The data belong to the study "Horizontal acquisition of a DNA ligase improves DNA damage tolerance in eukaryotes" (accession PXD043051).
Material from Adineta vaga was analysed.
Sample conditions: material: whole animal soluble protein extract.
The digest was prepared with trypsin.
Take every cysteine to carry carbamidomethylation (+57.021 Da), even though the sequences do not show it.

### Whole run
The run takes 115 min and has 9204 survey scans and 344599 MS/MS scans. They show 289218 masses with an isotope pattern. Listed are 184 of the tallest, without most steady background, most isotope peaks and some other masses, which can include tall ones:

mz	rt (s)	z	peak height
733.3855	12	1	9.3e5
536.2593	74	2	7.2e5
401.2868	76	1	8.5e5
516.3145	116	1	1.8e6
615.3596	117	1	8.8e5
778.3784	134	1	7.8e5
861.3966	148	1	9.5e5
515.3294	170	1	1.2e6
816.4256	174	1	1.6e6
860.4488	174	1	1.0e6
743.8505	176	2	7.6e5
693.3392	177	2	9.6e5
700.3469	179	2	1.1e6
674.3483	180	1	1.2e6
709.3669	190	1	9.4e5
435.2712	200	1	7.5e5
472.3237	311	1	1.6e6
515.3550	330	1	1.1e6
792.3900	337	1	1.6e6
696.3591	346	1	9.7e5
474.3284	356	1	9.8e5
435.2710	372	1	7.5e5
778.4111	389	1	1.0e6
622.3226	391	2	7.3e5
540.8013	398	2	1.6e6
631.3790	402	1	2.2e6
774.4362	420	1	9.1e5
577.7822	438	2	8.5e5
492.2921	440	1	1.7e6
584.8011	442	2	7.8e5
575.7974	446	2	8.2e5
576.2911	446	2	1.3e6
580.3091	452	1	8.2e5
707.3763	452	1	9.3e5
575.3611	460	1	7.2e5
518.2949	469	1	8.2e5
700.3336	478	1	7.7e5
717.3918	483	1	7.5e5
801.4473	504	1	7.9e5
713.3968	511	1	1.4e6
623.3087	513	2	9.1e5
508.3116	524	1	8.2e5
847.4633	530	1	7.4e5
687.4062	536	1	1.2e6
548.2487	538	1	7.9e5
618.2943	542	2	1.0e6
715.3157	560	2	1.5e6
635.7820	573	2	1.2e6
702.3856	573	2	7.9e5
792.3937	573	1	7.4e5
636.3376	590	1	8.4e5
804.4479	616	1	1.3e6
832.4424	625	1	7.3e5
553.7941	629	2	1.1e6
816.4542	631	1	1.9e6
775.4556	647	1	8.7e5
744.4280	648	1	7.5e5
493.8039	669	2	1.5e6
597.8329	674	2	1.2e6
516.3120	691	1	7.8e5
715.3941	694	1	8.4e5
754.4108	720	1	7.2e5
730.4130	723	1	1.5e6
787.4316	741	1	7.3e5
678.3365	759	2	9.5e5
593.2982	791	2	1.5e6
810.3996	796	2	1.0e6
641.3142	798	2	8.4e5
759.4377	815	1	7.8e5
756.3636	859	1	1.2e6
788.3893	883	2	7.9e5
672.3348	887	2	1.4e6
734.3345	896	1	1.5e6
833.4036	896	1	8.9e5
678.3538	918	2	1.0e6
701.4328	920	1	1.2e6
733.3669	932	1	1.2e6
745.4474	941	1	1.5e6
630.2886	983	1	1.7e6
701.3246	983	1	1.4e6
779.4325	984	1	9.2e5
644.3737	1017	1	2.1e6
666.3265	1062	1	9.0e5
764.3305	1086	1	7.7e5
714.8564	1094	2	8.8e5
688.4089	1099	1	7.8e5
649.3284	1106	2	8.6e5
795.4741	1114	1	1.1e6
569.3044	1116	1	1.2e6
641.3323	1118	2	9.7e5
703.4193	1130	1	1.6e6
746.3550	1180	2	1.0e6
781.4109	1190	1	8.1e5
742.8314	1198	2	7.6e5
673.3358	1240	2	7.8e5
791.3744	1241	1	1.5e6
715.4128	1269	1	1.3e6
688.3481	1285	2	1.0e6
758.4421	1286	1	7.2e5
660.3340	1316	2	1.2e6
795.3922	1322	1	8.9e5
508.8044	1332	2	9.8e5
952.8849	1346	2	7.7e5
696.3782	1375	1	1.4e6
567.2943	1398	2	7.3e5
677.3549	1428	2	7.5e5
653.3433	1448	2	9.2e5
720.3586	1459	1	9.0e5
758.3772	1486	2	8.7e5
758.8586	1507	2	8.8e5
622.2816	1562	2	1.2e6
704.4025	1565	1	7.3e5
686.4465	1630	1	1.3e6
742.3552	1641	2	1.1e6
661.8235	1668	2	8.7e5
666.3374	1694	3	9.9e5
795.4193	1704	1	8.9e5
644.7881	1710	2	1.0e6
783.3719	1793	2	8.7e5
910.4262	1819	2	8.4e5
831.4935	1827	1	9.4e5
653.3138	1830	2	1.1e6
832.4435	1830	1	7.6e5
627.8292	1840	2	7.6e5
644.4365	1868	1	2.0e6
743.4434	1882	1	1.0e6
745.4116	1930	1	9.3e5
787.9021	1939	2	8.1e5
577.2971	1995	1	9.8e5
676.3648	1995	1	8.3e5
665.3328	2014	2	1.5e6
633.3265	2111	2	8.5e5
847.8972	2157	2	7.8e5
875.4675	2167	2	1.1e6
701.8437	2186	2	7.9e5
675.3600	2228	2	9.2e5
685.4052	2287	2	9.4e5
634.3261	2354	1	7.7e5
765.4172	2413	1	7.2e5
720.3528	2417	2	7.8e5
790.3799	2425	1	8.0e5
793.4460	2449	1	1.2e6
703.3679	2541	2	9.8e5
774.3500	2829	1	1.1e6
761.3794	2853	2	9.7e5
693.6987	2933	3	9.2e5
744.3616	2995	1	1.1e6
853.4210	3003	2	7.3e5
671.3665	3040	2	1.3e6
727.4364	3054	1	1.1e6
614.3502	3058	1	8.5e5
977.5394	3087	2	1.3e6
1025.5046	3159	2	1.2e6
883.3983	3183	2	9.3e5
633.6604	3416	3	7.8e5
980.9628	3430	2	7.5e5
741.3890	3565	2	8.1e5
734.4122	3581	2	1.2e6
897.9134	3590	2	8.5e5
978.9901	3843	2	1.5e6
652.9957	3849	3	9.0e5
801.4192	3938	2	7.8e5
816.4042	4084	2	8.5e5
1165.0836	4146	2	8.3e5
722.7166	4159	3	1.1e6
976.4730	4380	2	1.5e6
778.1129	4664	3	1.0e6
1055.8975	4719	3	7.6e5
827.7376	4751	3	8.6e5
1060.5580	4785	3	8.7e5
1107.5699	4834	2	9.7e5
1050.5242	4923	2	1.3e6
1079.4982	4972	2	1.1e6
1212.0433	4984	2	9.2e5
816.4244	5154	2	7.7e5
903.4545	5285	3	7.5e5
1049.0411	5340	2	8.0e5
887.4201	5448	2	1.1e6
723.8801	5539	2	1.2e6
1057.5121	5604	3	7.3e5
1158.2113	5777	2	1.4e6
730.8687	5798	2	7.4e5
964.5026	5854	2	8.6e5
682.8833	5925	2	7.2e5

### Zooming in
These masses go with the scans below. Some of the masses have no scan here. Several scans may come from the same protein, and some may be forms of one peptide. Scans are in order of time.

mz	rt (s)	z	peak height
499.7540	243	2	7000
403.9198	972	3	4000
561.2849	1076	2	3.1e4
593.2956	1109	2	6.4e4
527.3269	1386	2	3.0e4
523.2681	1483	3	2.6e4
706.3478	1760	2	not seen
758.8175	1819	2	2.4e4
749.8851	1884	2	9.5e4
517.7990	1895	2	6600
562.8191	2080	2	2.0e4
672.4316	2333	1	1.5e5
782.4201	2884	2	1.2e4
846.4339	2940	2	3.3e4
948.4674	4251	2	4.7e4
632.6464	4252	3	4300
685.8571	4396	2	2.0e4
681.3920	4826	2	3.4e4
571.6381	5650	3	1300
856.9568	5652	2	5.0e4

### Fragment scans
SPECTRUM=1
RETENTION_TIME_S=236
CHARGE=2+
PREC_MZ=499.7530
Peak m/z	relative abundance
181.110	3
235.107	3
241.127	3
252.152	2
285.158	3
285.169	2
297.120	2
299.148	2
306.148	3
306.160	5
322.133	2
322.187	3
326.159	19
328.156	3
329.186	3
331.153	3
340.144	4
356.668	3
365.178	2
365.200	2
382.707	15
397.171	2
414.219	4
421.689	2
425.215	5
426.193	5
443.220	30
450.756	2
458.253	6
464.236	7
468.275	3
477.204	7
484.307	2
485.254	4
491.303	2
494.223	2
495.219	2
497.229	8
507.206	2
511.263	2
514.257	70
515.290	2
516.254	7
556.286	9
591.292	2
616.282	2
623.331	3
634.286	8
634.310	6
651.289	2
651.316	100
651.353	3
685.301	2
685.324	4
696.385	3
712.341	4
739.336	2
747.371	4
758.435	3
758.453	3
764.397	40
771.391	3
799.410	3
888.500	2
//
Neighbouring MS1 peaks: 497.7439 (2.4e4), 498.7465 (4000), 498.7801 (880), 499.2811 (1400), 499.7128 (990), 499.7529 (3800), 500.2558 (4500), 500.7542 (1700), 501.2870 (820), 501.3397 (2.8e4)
Top hit: AYLHAHMR
Certainty: confident, 99%
Source protein: Arp2/3 complex 34 kDa subunit (EDS130_LOCUS26811, A0A814YF72, Adineta ricciae)
Identified fragments: 235.11 (b2), 306.16 (y2), 322.19 (int LHA), 326.16 (y5^2+), 340.14 (int AHM), 382.71 (y6^2+), 426.19 (y3-NH3), 443.22 (y3), 464.24 (y7^2+), 477.20 (int HAHM), 485.25 (b4), 497.23 (y4-NH3), 514.26 (y4), 556.29 (b5), 634.29 (y5-NH3), 651.32 (y5), 747.37 (y6-NH3), 764.40 (y6)

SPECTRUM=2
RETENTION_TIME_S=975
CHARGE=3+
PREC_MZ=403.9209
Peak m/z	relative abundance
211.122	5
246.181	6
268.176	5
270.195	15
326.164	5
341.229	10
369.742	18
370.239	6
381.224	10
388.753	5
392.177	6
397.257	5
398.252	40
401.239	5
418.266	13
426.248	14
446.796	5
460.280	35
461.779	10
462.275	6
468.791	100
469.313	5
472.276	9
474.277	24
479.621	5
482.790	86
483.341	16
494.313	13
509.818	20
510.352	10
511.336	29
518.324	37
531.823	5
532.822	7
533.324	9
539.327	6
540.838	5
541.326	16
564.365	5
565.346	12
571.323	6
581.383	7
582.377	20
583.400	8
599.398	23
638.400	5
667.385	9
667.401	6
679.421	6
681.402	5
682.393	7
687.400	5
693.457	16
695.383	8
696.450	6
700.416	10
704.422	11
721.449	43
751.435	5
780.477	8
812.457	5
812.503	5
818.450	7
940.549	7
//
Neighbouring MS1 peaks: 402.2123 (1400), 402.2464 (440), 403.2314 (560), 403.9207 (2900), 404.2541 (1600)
Top hit: RLQLARPEVK
Certainty: confident, 99%
Source protein: Arp2/3 complex 34 kDa subunit (EDS130_LOCUS26811, A0A814YF72, Adineta ricciae)
Identified fragments: 246.18 (y2), 270.20 (b2), 341.23 (int LAR), 369.74 (b6^2+), 381.22 (b3-NH3), 398.25 (b3), 418.27 (b7^2+), 461.78 (y8-H2O^2+), 462.28 (y8-NH3^2+), 472.28 (y4), 474.28 (b8-NH3^2+), 482.79 (b8^2+), 483.34 (a4), 494.31 (b4-NH3), 511.34 (b4), 518.32 (y9-H2O^2+), 564.37 (b5-H2O), 565.35 (b5-NH3), 582.38 (b5), 681.40 (y6-H2O), 682.39 (y6-NH3), 721.45 (b6-NH3), 812.50 (y7), 940.55 (y8)

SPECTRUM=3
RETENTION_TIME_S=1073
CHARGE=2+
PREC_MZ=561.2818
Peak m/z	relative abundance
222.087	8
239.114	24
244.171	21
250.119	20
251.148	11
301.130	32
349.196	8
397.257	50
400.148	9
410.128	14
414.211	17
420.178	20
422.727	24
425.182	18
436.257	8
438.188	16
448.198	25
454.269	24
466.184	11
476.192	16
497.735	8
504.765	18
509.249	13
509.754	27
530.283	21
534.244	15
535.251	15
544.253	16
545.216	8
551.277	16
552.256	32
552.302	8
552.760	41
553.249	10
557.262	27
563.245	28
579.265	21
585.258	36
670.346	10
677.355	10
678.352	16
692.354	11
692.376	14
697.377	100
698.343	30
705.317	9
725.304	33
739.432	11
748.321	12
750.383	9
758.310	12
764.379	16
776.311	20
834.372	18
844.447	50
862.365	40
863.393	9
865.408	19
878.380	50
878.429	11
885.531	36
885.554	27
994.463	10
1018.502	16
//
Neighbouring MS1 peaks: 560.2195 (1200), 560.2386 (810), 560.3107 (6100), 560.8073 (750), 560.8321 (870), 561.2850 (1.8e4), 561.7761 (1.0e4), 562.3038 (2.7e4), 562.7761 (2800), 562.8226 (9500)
Top hit: NYFHYHIK
Certainty: likely, 80%
Source protein: Arp2/3 complex 34 kDa subunit (EDS130_LOCUS26811, A0A814YF72, Adineta ricciae), if the peptide is right
Identified fragments: 250.12 (a2), 349.20 (y5^2+), 397.26 (y3), 414.21 (y6-NH3^2+), 422.73 (y6^2+), 425.18 (b3), 438.19 (int HYH), 448.20 (int YFH), 545.22 (b4-NH3), 551.28 (int HYHI), 585.26 (int FHYH), 697.38 (y5), 725.30 (b5), 834.37 (a6), 844.45 (y6), 862.37 (b6)

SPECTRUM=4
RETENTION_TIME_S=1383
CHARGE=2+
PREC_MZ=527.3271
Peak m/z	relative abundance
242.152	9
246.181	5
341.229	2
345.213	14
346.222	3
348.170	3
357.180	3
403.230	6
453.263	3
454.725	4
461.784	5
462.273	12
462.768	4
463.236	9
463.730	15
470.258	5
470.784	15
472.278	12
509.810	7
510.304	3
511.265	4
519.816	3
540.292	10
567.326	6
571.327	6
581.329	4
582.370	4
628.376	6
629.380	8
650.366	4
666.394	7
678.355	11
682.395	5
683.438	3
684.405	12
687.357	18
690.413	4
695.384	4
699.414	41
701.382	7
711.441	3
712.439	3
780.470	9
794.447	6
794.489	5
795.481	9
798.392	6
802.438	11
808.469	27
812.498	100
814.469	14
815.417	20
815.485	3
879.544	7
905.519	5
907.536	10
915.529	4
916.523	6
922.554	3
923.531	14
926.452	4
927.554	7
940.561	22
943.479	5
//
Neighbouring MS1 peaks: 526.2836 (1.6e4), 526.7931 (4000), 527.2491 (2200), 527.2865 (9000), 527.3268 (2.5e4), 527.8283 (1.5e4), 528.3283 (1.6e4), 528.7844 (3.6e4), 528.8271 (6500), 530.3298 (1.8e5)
Compared with scan 2, the neutral mass is about 156.10 Da lighter. The peaks in common include scan 2's y2, y4, y7 and y8. Moved by the same mass: that scan's b3 to 242.15 (b2 here).
Top hit: LQLARPEVK
Certainty: confident, 99%
Source protein: Arp2/3 complex 34 kDa subunit (EDS130_LOCUS26811, A0A814YF72, Adineta ricciae)
Identified fragments: 242.15 (b2), 246.18 (y2), 341.23 (int LAR), 461.78 (y8-H2O^2+), 462.27 (y8-NH3^2+), 470.78 (y8^2+), 472.28 (y4), 582.37 (b5), 628.38 (y5), 682.40 (y6-NH3), 699.41 (y6), 780.47 (a7), 794.49 (y7-H2O), 795.48 (y7-NH3), 808.47 (b7), 812.50 (y7), 879.54 (a8), 907.54 (b8), 922.55 (y8-H2O), 923.53 (y8-NH3), 940.56 (y8)

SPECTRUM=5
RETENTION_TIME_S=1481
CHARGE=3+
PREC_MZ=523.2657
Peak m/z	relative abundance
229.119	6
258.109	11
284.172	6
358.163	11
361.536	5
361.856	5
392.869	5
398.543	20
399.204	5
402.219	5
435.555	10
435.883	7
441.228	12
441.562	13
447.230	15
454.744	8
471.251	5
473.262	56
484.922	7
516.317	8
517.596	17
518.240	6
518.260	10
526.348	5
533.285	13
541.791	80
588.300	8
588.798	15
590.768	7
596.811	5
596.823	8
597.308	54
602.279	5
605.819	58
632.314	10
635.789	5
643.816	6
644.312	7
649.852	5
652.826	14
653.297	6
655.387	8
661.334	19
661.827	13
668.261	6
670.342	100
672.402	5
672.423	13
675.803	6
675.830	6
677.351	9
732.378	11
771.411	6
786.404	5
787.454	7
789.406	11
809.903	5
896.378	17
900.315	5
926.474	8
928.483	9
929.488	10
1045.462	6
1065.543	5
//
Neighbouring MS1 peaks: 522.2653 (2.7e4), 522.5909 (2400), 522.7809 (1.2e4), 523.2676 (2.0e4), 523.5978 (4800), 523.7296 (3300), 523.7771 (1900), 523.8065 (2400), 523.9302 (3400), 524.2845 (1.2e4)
Top hit: DLEQHGTDEVLRR
Certainty: confident, 99%
Source protein: Arp2/3 complex 34 kDa subunit (EDS130_LOCUS26811, A0A814YF72, Adineta ricciae)
Identified fragments: 229.12 (b2), 258.11 (int EQ), 358.16 (b3), 447.23 (y11^3+), 473.26 (y8^2+), 484.92 (y12^3+), 517.60 (precursor-NH3^3+), 526.35 (y4-NH3), 533.29 (y9-NH3^2+), 541.79 (y9^2+), 596.81 (y10-H2O^2+), 597.31 (y10-NH3^2+), 605.82 (y10^2+), 655.39 (y5-NH3), 661.33 (y11-H2O^2+), 661.83 (y11-NH3^2+), 670.34 (y11^2+), 672.42 (y5), 787.45 (y6), 896.38 (b8), 928.48 (y8-NH3), 1065.54 (y9-NH3)

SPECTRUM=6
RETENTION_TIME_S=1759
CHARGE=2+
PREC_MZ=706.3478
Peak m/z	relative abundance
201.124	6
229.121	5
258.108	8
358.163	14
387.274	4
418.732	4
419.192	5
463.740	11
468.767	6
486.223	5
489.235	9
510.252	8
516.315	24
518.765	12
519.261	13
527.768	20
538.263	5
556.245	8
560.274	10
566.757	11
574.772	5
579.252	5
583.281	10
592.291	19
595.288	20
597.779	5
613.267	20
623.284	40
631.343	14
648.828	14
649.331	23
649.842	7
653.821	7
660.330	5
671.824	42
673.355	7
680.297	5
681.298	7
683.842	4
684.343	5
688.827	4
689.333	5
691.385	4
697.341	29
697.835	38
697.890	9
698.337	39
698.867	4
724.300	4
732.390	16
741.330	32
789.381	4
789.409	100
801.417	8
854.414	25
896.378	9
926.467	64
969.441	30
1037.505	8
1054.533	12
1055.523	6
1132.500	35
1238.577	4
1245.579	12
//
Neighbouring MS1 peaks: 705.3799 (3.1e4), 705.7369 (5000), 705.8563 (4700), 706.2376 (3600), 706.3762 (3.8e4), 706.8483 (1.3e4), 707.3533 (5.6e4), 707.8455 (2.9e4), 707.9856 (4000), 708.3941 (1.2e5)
Compared with scan 5, the neutral mass is about 156.09 Da lighter. The peaks in common include that scan's b2, b3 and b8. Shifted by that mass, divided by the ion's charge: scan 5's y9^2+ to 463.74 (y8^2+ here), y10^2+ to 527.77 (y9^2+ here), y11^2+ to 592.29 (y10^2+ here).
Top hit: DLEQHGTDEVLR
Certainty: confident, 99%
Source protein: Arp2/3 complex 34 kDa subunit (EDS130_LOCUS26811, A0A814YF72, Adineta ricciae)
Identified fragments: 201.12 (a2), 229.12 (b2), 258.11 (int EQ), 358.16 (b3), 387.27 (y3), 463.74 (y8^2+), 486.22 (b4), 516.32 (y4), 518.77 (y9-H2O^2+), 519.26 (y9-NH3^2+), 527.77 (y9^2+), 583.28 (y10-H2O^2+), 592.29 (y10^2+), 595.29 (a5), 623.28 (b5), 631.34 (y5), 648.83 (y11^2+), 680.30 (b6), 697.34 (precursor-H2O^2+), 697.84 (precursor-NH3^2+), 698.34 (precursor-NH3^2+ 13C), 732.39 (y6), 789.41 (y7), 896.38 (b8), 926.47 (y8), 1037.51 (y9-NH3), 1054.53 (y9)
Probable co-eluting peptide: APLYDLQGHEDR, 2+, precursor 707.34. Ions: 419.19 (y3), 560.27 (b5), 613.27 (y5), 673.36 (b6), 741.33 (y6), 801.42 (b7), 854.41 (y7), 969.44 (y8), 1132.50 (y9)

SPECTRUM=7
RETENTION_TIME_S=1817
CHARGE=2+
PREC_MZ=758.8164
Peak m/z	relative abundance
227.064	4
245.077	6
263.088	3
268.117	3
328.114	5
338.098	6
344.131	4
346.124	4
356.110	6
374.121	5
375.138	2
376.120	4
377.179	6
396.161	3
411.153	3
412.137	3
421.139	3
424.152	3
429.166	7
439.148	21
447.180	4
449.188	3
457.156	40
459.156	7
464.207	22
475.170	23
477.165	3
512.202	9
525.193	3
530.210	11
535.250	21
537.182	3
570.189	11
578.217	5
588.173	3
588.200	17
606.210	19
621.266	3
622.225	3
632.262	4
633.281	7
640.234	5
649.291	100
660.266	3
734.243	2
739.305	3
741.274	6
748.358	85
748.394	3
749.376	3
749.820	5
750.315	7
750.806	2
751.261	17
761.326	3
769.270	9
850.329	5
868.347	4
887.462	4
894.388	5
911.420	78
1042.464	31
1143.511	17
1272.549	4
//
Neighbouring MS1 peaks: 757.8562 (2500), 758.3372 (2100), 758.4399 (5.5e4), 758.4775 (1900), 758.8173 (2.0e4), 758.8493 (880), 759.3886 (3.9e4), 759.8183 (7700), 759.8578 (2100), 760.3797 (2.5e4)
Top hit: unassigned

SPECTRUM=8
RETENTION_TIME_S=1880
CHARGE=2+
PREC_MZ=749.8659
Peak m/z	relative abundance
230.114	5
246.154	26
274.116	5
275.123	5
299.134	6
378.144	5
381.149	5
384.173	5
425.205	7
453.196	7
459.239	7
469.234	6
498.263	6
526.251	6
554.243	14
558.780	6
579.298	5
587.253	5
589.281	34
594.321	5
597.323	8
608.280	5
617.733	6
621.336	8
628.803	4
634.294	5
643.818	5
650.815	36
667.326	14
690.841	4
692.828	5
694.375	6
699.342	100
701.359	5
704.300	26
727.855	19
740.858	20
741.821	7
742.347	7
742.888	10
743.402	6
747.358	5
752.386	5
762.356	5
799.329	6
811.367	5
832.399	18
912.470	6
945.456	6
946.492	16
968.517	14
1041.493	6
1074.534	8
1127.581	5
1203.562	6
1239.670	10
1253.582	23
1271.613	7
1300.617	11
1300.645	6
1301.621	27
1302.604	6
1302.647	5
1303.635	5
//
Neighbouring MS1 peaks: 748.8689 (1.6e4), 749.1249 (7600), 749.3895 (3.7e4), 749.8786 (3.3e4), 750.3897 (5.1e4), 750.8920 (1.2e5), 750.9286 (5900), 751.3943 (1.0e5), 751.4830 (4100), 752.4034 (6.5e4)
Top hit: TPPEELKDMPDAR
Certainty: confident, 99%
Source protein: Arp2/3 complex 34 kDa subunit (EDS130_LOCUS26811, A0A814YF72, Adineta ricciae)
Identified fragments: 246.15 (y2), 425.21 (b4), 453.20 (int PPEE), 526.25 (a5), 554.24 (b5), 589.28 (y5), 597.32 (int PEELK), 650.82 (y11^2+), 667.33 (b6), 694.38 (int PPEELK), 699.34 (y12^2+), 704.30 (y6), 740.86 (precursor-H2O^2+), 832.40 (y7), 1041.49 (b9), 1074.53 (y9), 1203.56 (y10), 1253.58 (b11), 1300.62 (y11)

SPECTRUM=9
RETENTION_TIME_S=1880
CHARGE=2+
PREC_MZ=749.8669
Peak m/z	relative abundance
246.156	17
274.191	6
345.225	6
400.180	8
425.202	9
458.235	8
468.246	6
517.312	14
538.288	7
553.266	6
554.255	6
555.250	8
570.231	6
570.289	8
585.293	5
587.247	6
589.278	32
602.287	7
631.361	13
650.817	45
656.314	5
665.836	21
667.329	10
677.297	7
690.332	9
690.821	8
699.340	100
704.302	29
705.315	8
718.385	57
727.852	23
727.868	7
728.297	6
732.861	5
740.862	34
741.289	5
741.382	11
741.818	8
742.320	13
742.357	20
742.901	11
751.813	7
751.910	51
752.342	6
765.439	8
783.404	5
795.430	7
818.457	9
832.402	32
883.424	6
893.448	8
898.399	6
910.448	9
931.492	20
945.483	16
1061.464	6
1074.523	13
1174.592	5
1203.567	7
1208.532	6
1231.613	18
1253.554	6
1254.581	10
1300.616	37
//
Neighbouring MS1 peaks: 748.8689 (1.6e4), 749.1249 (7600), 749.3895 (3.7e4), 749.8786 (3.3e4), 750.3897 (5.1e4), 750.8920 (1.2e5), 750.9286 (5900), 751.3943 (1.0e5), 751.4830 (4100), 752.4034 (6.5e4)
Same precursor as scan 8 and at about the same time. Recurring here: scan 8's y5, y6, y7, y9, y10, y11, y11^2+ and y12^2+.
Top hit: TPPEELKDMPDAR
Certainty: confident, 99%
Source protein: Arp2/3 complex 34 kDa subunit (EDS130_LOCUS26811, A0A814YF72, Adineta ricciae)
Identified fragments: 246.16 (y2), 425.20 (b4), 458.24 (y4), 589.28 (y5), 602.29 (y10^2+), 650.82 (y11^2+), 667.33 (b6), 690.33 (y12-H2O^2+), 690.82 (y12-NH3^2+), 699.34 (y12^2+), 704.30 (y6), 740.86 (precursor-H2O^2+), 795.43 (b7), 832.40 (y7), 910.45 (b8), 945.48 (y8), 1074.52 (y9), 1203.57 (y10), 1300.62 (y11)

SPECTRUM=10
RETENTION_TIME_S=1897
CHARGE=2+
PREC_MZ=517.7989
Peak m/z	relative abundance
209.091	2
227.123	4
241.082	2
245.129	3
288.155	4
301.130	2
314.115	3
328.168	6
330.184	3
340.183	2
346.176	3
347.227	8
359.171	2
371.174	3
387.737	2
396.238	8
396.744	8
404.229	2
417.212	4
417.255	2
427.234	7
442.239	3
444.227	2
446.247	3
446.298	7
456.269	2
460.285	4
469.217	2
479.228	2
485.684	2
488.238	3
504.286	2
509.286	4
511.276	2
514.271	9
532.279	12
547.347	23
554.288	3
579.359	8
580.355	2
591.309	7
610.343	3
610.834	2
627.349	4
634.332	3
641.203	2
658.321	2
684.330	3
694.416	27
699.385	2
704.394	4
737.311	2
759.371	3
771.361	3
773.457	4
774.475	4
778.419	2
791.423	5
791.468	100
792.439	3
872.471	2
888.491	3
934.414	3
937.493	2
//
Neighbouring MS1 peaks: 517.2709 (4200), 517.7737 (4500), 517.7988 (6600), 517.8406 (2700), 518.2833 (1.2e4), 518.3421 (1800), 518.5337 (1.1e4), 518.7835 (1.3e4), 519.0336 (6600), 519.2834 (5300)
Top hit: DKPFTVSIK
Certainty: confident, 99%
Source protein: Arp2/3 complex 34 kDa subunit (EDS130_LOCUS26811, A0A814YF72, Adineta ricciae)
Identified fragments: 245.13 (int PF), 288.16 (int TVS), 328.17 (int PFT-H2O), 346.18 (int PFT), 347.23 (y3), 396.24 (y7^2+), 446.30 (y4), 460.29 (y8^2+), 509.29 (precursor-NH3^2+), 532.28 (int PFTVS), 547.35 (y5), 694.42 (y6), 773.46 (y7-H2O), 791.47 (y7), 888.49 (b8)

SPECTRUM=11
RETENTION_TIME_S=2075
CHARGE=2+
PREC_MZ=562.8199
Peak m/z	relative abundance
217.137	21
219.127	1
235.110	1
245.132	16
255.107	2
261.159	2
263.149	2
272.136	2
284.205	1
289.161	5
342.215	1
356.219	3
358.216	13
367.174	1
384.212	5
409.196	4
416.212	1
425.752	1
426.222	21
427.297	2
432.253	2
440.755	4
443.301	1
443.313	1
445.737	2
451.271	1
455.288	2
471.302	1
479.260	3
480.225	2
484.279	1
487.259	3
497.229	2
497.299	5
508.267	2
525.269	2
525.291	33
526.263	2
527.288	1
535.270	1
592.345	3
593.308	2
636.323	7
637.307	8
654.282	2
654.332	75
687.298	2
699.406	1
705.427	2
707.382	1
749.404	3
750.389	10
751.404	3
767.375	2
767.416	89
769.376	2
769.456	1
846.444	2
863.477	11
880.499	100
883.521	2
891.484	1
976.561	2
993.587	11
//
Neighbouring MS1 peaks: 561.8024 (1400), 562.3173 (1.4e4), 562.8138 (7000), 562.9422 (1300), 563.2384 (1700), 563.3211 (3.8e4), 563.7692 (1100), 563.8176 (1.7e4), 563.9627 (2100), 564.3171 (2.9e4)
Top hit: MILLEVHNR
Certainty: possible, 50%
Alternative assignments: MIILEVHNR, possible, 50%
The sequence fits with Ile and with Leu.
Source protein: Arp2/3 complex 34 kDa subunit (EDS130_LOCUS26811, A0A814YF72, Adineta ricciae)
Identified fragments for the leading candidate: 217.14 (a2), 245.13 (b2), 263.15 (y4^2+), 272.14 (y2-NH3), 289.16 (y2), 356.22 (int LLE), 358.22 (b3), 384.21 (y6^2+), 409.20 (y3-NH3), 426.22 (y3), 440.76 (y7^2+), 455.29 (int LLEV), 471.30 (b4), 479.26 (int LEVH), 497.30 (y8^2+), 508.27 (y4-NH3), 525.29 (y4), 636.32 (y5-H2O), 637.31 (y5-NH3), 654.33 (y5), 699.41 (b6), 749.40 (y6-H2O), 750.39 (y6-NH3), 767.42 (y6), 863.48 (y7-NH3), 880.50 (y7), 976.56 (y8-NH3), 993.59 (y8)

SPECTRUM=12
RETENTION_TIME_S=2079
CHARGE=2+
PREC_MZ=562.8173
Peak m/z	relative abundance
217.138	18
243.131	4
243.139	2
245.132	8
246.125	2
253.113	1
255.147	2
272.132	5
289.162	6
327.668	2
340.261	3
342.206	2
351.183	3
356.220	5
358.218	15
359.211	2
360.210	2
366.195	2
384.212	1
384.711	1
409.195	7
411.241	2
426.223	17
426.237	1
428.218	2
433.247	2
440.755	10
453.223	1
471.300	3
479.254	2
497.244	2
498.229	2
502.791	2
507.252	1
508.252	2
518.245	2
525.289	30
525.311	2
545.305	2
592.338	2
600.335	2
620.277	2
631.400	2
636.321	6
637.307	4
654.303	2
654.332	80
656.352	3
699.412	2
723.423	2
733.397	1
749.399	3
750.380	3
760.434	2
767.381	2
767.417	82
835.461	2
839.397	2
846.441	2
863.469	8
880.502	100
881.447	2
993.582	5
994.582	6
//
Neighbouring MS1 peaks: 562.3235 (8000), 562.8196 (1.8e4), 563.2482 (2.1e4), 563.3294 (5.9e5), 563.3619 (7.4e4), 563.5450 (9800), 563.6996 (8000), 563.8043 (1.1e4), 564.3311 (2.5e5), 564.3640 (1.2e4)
Top hit: MILLEVHNR
Certainty: possible, 50%
Alternative assignments: MIILEVHNR, possible, 50%
The sequence fits with Ile and with Leu.
Source protein: Arp2/3 complex 34 kDa subunit (EDS130_LOCUS26811, A0A814YF72, Adineta ricciae)
Identified fragments for the leading candidate: 217.14 (a2), 245.13 (b2), 272.13 (y2-NH3), 289.16 (y2), 327.67 (y5^2+), 340.26 (int ILL), 356.22 (int LLE), 358.22 (b3), 384.21 (y6^2+), 409.20 (y3-NH3), 426.22 (y3), 440.76 (y7^2+), 471.30 (b4), 525.29 (y4), 636.32 (y5-H2O), 637.31 (y5-NH3), 654.33 (y5), 699.41 (b6), 749.40 (y6-H2O), 767.42 (y6), 863.47 (y7-NH3), 880.50 (y7), 993.58 (y8), 994.58 (y8 13C)

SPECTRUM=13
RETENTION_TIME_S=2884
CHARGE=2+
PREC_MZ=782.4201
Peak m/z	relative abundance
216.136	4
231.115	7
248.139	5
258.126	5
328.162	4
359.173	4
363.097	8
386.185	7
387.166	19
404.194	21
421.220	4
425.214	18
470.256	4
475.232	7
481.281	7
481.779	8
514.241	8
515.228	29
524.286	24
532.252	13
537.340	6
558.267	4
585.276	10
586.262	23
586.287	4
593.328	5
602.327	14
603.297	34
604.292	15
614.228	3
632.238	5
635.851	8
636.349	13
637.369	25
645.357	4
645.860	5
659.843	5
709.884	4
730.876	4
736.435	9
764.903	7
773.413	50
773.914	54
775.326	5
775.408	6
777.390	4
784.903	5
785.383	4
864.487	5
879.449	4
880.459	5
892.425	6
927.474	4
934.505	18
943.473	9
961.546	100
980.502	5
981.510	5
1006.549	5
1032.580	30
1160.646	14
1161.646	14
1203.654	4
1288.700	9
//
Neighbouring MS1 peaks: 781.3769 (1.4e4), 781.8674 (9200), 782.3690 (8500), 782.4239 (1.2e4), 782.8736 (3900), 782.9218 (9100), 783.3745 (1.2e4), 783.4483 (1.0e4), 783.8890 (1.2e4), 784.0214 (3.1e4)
Top hit: QFQQAPQVIVSYR
Certainty: confident, 99%
Source protein: Arp2/3 complex 34 kDa subunit (EDS130_LOCUS26811, A0A814YF72, Adineta ricciae)
Identified fragments: 248.14 (a2), 258.13 (b2-H2O), 328.16 (int QQA), 386.19 (b3-H2O), 387.17 (b3-NH3), 404.19 (b3), 425.21 (y3), 475.23 (int FQQA), 481.28 (y8^2+), 481.78 (y8^2+ 13C), 514.24 (b4-H2O), 515.23 (b4-NH3), 524.29 (y4), 532.25 (b4), 537.34 (int PQVIV), 585.28 (b5-H2O), 586.26 (b5-NH3), 603.30 (b5), 635.85 (y11-H2O^2+), 636.35 (y11-NH3^2+), 637.37 (y5), 709.88 (y12-NH3^2+), 736.44 (y6), 773.41 (precursor-H2O^2+), 773.91 (precursor-NH3^2+), 864.49 (y7), 927.47 (b8), 961.55 (y8), 1032.58 (y9), 1160.65 (y10), 1161.65 (y10 13C), 1288.70 (y11)

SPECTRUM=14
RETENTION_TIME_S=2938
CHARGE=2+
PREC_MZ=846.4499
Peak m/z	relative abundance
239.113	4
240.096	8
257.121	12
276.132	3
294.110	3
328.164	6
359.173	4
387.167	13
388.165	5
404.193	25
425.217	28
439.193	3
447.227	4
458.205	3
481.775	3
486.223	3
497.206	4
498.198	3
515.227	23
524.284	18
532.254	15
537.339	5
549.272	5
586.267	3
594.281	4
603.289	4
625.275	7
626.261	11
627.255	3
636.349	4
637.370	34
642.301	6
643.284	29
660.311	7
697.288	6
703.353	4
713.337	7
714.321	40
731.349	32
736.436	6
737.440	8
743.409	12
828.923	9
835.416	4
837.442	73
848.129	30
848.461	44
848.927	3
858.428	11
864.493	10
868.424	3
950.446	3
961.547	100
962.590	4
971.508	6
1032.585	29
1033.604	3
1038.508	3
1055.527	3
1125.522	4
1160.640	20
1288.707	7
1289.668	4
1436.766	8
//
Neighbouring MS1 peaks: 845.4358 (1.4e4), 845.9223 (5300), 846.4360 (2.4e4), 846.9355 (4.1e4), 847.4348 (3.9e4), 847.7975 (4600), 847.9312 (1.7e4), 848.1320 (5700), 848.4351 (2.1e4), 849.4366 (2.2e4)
Relative to scan 13, the neutral mass is about 128.06 Da heavier. The peaks in common include that scan's y4, y5, y6, y7, y8, y9, y10 and y11. Moved by the same mass: that scan's b3 to 532.25 (b4 here), b4 to 660.31 (b5 here), b5 to 731.35 (b6 here), b8 to 1055.53 (b9 here).
Top hit: QQFQQAPQVIVSYR
Certainty: confident, 99%
Source protein: a variant or close relative of Arp2/3 complex 34 kDa subunit (EDS130_LOCUS26811, A0A814YF72, Adineta ricciae)
Identified fragments: 239.11 (b2-H2O), 240.10 (b2-NH3), 276.13 (int QF), 328.16 (int QQA), 387.17 (b3-NH3), 404.19 (b3), 425.22 (y3), 515.23 (b4-NH3), 524.28 (y4), 532.25 (b4), 537.34 (int PQVIV), 637.37 (y5), 642.30 (b5-H2O), 643.28 (b5-NH3), 660.31 (b5), 703.35 (a6), 713.34 (b6-H2O), 714.32 (b6-NH3), 731.35 (b6), 736.44 (y6), 837.44 (precursor-H2O^2+), 864.49 (y7), 961.55 (y8), 1032.59 (y9), 1038.51 (b9-NH3), 1055.53 (b9), 1160.64 (y10), 1288.71 (y11)

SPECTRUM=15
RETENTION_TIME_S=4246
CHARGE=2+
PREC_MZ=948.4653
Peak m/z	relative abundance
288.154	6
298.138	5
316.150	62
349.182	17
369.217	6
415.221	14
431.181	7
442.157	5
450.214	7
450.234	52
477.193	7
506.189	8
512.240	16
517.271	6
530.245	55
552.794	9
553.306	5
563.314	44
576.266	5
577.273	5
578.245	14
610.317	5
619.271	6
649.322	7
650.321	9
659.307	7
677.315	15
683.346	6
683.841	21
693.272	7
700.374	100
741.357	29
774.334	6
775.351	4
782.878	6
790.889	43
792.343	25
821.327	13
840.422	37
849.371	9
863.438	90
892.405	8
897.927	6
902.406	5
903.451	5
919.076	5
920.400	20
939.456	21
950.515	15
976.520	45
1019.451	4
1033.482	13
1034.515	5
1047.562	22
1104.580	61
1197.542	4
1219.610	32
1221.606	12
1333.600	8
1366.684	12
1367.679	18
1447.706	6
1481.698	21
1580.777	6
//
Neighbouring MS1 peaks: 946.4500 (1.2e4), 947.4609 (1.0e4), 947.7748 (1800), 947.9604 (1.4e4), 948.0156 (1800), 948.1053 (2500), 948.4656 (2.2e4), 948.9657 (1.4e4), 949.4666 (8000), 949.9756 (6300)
Top hit: TDVVDFDGALYHITSSR
Certainty: confident, 99%
Source protein: Arp2/3 complex 34 kDa subunit (EDS130_LOCUS26811, A0A814YF72, Adineta ricciae)
Identified fragments: 288.15 (a3), 298.14 (b3-H2O), 316.15 (b3), 349.18 (y3), 415.22 (b4), 450.23 (y4), 512.24 (b5-H2O), 530.25 (b5), 552.79 (y10^2+), 563.31 (y5), 610.32 (y11^2+), 649.32 (a6), 659.31 (b6-H2O), 677.32 (b6), 683.35 (y6-NH3), 683.84 (y12^2+), 700.37 (y6), 741.36 (y13^2+), 774.33 (b7-H2O), 790.89 (y14^2+), 792.34 (b7), 840.42 (y15^2+), 849.37 (b8), 863.44 (y7), 892.41 (a9), 897.93 (y16^2+), 920.40 (b9), 939.46 (precursor-H2O^2+), 976.52 (y8), 1033.48 (b10), 1047.56 (y9), 1104.58 (y10), 1219.61 (y11), 1333.60 (b12), 1366.68 (y12), 1367.68 (y12 13C), 1481.70 (y13), 1580.78 (y14)

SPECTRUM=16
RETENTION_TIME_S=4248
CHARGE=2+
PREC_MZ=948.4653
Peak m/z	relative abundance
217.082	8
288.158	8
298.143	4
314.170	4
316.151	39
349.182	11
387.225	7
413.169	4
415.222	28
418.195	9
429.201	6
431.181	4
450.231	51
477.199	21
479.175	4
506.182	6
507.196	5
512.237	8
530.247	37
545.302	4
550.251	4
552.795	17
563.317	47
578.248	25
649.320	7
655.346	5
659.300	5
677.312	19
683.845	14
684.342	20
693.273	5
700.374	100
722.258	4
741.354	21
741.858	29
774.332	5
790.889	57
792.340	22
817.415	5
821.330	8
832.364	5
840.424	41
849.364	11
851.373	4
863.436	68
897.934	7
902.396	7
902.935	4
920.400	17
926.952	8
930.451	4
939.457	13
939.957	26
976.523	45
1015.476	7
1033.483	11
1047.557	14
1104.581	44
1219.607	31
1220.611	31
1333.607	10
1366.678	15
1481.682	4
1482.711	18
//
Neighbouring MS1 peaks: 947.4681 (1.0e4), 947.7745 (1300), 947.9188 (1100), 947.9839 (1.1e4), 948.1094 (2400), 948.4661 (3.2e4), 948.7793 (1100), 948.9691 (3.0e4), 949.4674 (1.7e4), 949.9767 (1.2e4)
Same precursor as scan 15 and at about the same time. Recurring here: scan 15's y10^2+, y11, y12, y12^2+, y13^2+, y14^2+, y15^2+ and y16^2+.
Top hit: TDVVDFDGALYHITSSR
Certainty: confident, 99%
Source protein: Arp2/3 complex 34 kDa subunit (EDS130_LOCUS26811, A0A814YF72, Adineta ricciae)
Identified fragments: 217.08 (b2), 288.16 (a3), 298.14 (b3-H2O), 314.17 (int DVV), 316.15 (b3), 349.18 (y3), 387.23 (a4), 415.22 (b4), 429.20 (int DVVD), 450.23 (y4), 477.20 (int VDFD), 512.24 (b5-H2O), 530.25 (b5), 545.30 (y5-H2O), 552.80 (y10^2+), 563.32 (y5), 649.32 (a6), 659.30 (b6-H2O), 677.31 (b6), 683.85 (y12^2+), 684.34 (y12^2+ 13C), 700.37 (y6), 741.35 (y13^2+), 741.86 (y13^2+ 13C), 774.33 (b7-H2O), 790.89 (y14^2+), 792.34 (b7), 840.42 (y15^2+), 849.36 (b8), 863.44 (y7), 897.93 (y16^2+), 902.40 (b9-H2O), 920.40 (b9), 939.46 (precursor-H2O^2+), 939.96 (precursor-H2O^2+ 13C), 976.52 (y8), 1015.48 (b10-H2O), 1033.48 (b10), 1047.56 (y9), 1104.58 (y10), 1219.61 (y11), 1220.61 (y11 13C), 1333.61 (b12), 1366.68 (y12)

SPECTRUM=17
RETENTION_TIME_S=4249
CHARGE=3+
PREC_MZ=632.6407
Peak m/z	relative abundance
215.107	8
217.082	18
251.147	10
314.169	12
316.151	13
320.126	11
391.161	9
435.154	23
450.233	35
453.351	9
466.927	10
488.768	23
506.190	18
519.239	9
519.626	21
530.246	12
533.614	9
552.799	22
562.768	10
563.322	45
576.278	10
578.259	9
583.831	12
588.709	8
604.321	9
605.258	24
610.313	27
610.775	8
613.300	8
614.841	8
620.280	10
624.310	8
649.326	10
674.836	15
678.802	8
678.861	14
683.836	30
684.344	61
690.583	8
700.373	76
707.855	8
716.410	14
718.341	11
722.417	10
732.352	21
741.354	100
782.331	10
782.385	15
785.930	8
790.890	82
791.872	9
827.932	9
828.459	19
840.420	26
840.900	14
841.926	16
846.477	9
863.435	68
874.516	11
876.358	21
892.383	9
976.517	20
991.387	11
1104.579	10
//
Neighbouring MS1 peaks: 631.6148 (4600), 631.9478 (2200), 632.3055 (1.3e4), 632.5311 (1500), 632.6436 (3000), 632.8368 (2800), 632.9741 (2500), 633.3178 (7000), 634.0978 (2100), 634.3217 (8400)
Same neutral mass as scan 15, at another charge and at about the same time. Recurring here: that scan's y8, y10, y10^2+, y11^2+, y12^2+, y13^2+, y14^2+ and y15^2+.
Top hit: TDVVDFDGALYHITSSR
Certainty: confident, 99%
Source protein: Arp2/3 complex 34 kDa subunit (EDS130_LOCUS26811, A0A814YF72, Adineta ricciae)
Identified fragments: 217.08 (b2), 314.17 (int DVV), 316.15 (b3), 320.13 (int FDG), 391.16 (int FDGA), 435.15 (int DFDG), 450.23 (y4), 488.77 (y8^2+), 530.25 (b5), 552.80 (y10^2+), 563.32 (y5), 610.31 (y11^2+), 674.84 (y12-H2O^2+), 683.84 (y12^2+), 700.37 (y6), 732.35 (y13-H2O^2+), 741.35 (y13^2+), 782.39 (y14-NH3^2+), 790.89 (y14^2+), 840.42 (y15^2+), 863.44 (y7), 976.52 (y8), 1104.58 (y10)

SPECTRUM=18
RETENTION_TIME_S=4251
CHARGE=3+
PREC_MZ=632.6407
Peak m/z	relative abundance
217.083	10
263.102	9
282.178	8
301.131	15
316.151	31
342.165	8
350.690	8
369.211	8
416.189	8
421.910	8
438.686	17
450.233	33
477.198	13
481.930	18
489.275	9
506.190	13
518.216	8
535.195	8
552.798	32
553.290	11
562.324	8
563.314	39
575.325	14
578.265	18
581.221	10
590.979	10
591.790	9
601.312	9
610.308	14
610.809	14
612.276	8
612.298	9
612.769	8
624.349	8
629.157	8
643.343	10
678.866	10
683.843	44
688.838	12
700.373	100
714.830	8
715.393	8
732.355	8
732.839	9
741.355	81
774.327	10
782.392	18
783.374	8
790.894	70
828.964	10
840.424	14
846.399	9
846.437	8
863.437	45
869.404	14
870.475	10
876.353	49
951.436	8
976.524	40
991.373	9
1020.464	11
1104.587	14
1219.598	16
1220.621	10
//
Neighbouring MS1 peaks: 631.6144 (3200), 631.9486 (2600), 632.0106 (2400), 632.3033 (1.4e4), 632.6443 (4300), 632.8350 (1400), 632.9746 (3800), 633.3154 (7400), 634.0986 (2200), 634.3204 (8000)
Same precursor as scan 17 and at about the same time. The peaks in common include scan 17's y8, y10, y10^2+, y11^2+, y12^2+, y13^2+, y14^2+ and y15^2+.
Top hit: TDVVDFDGALYHITSSR
Certainty: confident, 99%
Source protein: Arp2/3 complex 34 kDa subunit (EDS130_LOCUS26811, A0A814YF72, Adineta ricciae)
Identified fragments: 217.08 (b2), 263.10 (int DF), 301.13 (int YH), 316.15 (b3), 350.69 (y6^2+), 450.23 (y4), 477.20 (int VDFD), 552.80 (y10^2+), 563.31 (y5), 601.31 (y11-H2O^2+), 610.31 (y11^2+), 610.81 (y11^2+ 13C), 683.84 (y12^2+), 700.37 (y6), 732.36 (y13-H2O^2+), 732.84 (y13-NH3^2+), 741.36 (y13^2+), 774.33 (b7-H2O), 790.89 (y14^2+), 840.42 (y15^2+), 846.40 (y7-NH3), 863.44 (y7), 976.52 (y8), 1104.59 (y10), 1219.60 (y11)

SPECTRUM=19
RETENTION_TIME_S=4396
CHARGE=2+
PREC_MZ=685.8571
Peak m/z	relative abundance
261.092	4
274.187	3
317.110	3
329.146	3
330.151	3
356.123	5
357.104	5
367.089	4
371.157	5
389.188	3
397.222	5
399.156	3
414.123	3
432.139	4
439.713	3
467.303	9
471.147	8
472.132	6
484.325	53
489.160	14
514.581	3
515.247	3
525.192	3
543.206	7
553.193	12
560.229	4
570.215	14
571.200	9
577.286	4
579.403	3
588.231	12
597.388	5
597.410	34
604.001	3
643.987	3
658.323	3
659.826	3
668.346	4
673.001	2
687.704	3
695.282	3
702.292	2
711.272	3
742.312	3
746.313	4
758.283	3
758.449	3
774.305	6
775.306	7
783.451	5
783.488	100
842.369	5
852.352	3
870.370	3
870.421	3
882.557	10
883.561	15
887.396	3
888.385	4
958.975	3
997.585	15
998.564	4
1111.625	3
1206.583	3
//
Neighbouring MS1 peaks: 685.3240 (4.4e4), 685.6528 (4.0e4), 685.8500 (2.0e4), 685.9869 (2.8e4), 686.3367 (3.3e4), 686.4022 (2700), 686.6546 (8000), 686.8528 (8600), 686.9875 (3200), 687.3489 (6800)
Top hit: GDTNEAWLPLVR
Certainty: probable, 90%
Source protein: a variant or close relative of Arp2/3 complex 34 kDa subunit (EDS130_LOCUS26811, A0A814YF72, Adineta ricciae)
Identified fragments: 274.19 (y2), 397.22 (int WLP), 467.30 (y4-NH3), 484.33 (y4), 560.23 (a6), 570.22 (b6-H2O), 571.20 (b6-NH3), 588.23 (b6), 597.41 (y5), 746.31 (a7), 774.31 (b7), 783.49 (y6), 870.37 (b8-NH3), 887.40 (b8)

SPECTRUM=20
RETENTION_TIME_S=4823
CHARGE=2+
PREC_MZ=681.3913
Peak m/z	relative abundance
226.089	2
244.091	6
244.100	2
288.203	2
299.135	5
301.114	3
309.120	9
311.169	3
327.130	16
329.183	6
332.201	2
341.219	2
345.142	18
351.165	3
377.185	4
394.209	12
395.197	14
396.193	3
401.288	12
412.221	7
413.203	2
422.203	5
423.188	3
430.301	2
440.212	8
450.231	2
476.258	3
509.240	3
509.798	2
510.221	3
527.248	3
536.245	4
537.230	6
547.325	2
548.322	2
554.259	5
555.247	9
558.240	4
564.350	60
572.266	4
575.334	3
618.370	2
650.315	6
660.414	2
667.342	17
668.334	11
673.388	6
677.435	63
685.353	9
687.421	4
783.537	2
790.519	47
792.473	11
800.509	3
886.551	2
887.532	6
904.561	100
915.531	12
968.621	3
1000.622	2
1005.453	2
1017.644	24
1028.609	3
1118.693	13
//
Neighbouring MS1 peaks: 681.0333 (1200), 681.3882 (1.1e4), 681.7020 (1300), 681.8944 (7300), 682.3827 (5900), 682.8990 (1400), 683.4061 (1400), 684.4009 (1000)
Top hit: ENTINLIYILR
Certainty: confident, 99%
Source protein: a variant or close relative of Arp2/3 complex 34 kDa subunit (EDS130_LOCUS26811, A0A814YF72, Adineta ricciae)
Identified fragments: 244.09 (b2), 288.20 (y2), 311.17 (int NTI-H2O), 327.13 (b3-H2O), 329.18 (int NTI), 341.22 (int INL), 345.14 (b3), 401.29 (y3), 440.21 (b4-H2O), 547.33 (y4-NH3), 554.26 (b5-H2O), 564.35 (y4), 572.27 (b5), 660.41 (y5-NH3), 667.34 (b6-H2O), 677.44 (y5), 685.35 (b6), 790.52 (y6), 887.53 (y7-NH3), 904.56 (y7), 1000.62 (y8-NH3), 1017.64 (y8), 1118.69 (y9)

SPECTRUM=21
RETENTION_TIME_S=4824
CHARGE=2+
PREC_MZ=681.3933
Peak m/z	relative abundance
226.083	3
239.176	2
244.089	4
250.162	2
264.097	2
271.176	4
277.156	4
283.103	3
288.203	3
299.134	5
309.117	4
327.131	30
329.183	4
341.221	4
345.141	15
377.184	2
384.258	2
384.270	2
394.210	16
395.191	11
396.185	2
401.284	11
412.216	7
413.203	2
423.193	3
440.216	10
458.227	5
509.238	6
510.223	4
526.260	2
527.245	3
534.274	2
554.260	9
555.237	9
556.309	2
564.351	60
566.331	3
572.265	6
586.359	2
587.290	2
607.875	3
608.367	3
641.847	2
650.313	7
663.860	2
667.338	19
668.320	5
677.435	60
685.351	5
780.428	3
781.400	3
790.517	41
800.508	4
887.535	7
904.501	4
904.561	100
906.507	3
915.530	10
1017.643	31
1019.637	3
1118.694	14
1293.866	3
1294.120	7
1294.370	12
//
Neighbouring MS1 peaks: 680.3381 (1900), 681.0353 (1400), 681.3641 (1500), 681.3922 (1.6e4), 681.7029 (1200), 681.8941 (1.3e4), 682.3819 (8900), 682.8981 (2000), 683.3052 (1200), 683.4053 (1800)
Same precursor as scan 20 and at about the same time. Recurring here: scan 20's y2, y3, y4, y5, y6, y7, y8 and y9.
Top hit: ENTINLIYILR
Certainty: confident, 99%
Source protein: a variant or close relative of Arp2/3 complex 34 kDa subunit (EDS130_LOCUS26811, A0A814YF72, Adineta ricciae)
Identified fragments: 226.08 (b2-H2O), 244.09 (b2), 271.18 (y2-NH3), 277.16 (int IY), 288.20 (y2), 327.13 (b3-H2O), 329.18 (int NTI), 341.22 (int INL), 345.14 (b3), 384.26 (y3-NH3), 401.28 (y3), 440.22 (b4-H2O), 458.23 (b4), 554.26 (b5-H2O), 555.24 (b5-NH3), 564.35 (y4), 572.27 (b5), 667.34 (b6-H2O), 668.32 (b6-NH3), 677.44 (y5), 685.35 (b6), 780.43 (b7-H2O), 781.40 (b7-NH3), 790.52 (y6), 887.54 (y7-NH3), 904.56 (y7), 1017.64 (y8), 1118.69 (y9)

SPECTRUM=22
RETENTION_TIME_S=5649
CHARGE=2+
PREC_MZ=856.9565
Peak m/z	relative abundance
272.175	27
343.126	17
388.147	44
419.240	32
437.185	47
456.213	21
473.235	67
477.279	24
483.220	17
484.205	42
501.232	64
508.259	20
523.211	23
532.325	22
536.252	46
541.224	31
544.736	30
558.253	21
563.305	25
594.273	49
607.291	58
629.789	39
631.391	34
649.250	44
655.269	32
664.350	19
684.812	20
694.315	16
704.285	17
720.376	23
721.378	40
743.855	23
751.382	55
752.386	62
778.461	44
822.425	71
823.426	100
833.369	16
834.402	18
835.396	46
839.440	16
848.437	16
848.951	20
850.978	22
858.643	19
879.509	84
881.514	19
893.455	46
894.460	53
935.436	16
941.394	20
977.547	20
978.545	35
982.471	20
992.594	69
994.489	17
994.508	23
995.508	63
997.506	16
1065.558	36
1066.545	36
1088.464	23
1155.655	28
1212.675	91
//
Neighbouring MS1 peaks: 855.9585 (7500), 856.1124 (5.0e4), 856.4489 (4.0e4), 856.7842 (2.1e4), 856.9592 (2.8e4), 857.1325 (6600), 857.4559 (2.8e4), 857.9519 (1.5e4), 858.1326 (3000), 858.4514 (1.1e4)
Top hit: TGDNIGYLTFVLFPR
Certainty: confident, 99%
Source protein: Arp2/3 complex 34 kDa subunit (EDS130_LOCUS26811, A0A814YF72, Adineta ricciae)
Identified fragments: 272.18 (y2), 388.15 (b4), 419.24 (y3), 473.24 (a5), 483.22 (b5-H2O), 484.21 (b5-NH3), 501.23 (b5), 532.33 (y4), 541.22 (b6-NH3), 558.25 (b6), 631.39 (y5), 704.29 (b7-NH3), 778.46 (y6), 834.40 (b8), 848.44 (precursor-NH3^2+), 879.51 (y7), 935.44 (b9), 992.59 (y8), 1155.66 (y9), 1212.68 (y10)
Probable co-eluting peptide: LCYVALDFEQEMATAASTSSLEK, 3+, precursor 855.40. Ions: 437.19 (b3), 536.25 (b4), 563.31 (y5), 607.29 (b5), 664.35 (y6), 720.38 (b6), 751.38 (y7), 822.43 (y8), 893.46 (y9), 982.47 (b8), 994.51 (y10)

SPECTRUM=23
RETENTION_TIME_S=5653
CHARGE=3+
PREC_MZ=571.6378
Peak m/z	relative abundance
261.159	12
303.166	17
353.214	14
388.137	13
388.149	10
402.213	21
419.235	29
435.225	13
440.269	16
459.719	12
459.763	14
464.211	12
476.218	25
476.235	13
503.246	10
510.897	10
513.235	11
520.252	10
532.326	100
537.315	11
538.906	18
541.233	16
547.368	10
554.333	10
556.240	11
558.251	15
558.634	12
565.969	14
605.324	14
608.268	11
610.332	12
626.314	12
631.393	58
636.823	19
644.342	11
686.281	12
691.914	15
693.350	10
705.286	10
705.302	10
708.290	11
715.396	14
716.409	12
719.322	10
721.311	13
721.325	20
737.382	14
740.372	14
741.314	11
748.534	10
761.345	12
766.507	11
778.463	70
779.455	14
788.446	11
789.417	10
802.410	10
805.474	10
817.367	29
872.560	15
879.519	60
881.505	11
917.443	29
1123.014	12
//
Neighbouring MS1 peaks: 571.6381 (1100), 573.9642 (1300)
Same neutral mass as scan 22, at another charge and at about the same time. The peaks in common include that scan's b4, b6, y3, y4, y5, y6 and y7.
Top hit: TGDNIGYLTFVLFPR
Certainty: confident, 99%
Source protein: Arp2/3 complex 34 kDa subunit (EDS130_LOCUS26811, A0A814YF72, Adineta ricciae)
Identified fragments: 261.16 (int LF), 388.15 (b4), 402.21 (y3-NH3), 419.24 (y3), 435.23 (int GYLT), 532.33 (y4), 541.23 (b6-NH3), 558.25 (b6), 565.97 (precursor-NH3^3+), 631.39 (y5), 721.31 (b7), 778.46 (y6), 817.37 (b8-NH3), 879.52 (y7), 917.44 (b9-H2O)

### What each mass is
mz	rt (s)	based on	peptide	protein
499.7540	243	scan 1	AYLHAHMR	Arp2/3 complex 34 kDa subunit (A0A814YF72)
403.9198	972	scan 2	RLQLARPEVK	Arp2/3 complex 34 kDa subunit (A0A814YF72)
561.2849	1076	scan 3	NYFHYHIK (uncertain)	Arp2/3 complex 34 kDa subunit (A0A814YF72), if the peptide is right
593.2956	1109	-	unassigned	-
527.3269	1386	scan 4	LQLARPEVK	Arp2/3 complex 34 kDa subunit (A0A814YF72)
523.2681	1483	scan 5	DLEQHGTDEVLRR	Arp2/3 complex 34 kDa subunit (A0A814YF72)
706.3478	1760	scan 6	DLEQHGTDEVLR	Arp2/3 complex 34 kDa subunit (A0A814YF72)
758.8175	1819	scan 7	unassigned	-
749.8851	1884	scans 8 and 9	TPPEELKDMPDAR	Arp2/3 complex 34 kDa subunit (A0A814YF72)
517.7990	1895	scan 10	DKPFTVSIK	Arp2/3 complex 34 kDa subunit (A0A814YF72)
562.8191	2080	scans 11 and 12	MILLEVHNR (I or L uncertain)	Arp2/3 complex 34 kDa subunit (A0A814YF72)
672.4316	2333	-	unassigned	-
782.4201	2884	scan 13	QFQQAPQVIVSYR	Arp2/3 complex 34 kDa subunit (A0A814YF72)
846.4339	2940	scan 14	QQFQQAPQVIVSYR	a variant or close relative of Arp2/3 complex 34 kDa subunit (A0A814YF72)
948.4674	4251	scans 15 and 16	TDVVDFDGALYHITSSR	Arp2/3 complex 34 kDa subunit (A0A814YF72)
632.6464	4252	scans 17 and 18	TDVVDFDGALYHITSSR	Arp2/3 complex 34 kDa subunit (A0A814YF72)
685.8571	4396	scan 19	GDTNEAWLPLVR	a variant or close relative of Arp2/3 complex 34 kDa subunit (A0A814YF72)
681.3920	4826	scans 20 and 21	ENTINLIYILR	a variant or close relative of Arp2/3 complex 34 kDa subunit (A0A814YF72)
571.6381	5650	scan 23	TGDNIGYLTFVLFPR	Arp2/3 complex 34 kDa subunit (A0A814YF72)
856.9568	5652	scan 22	TGDNIGYLTFVLFPR	Arp2/3 complex 34 kDa subunit (A0A814YF72)

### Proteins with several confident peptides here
- Scans 1, 2, 4, 5, 6, 8, 9, 10, 11, 12, 13, 14, 15, 16, 17, 18, 19, 20, 21, 22 and 23: 14 peptides of Arp2/3 complex 34 kDa subunit (EDS130_LOCUS26811, A0A814YF72, Adineta ricciae) or of its close relatives. Scan 3 may belong here too.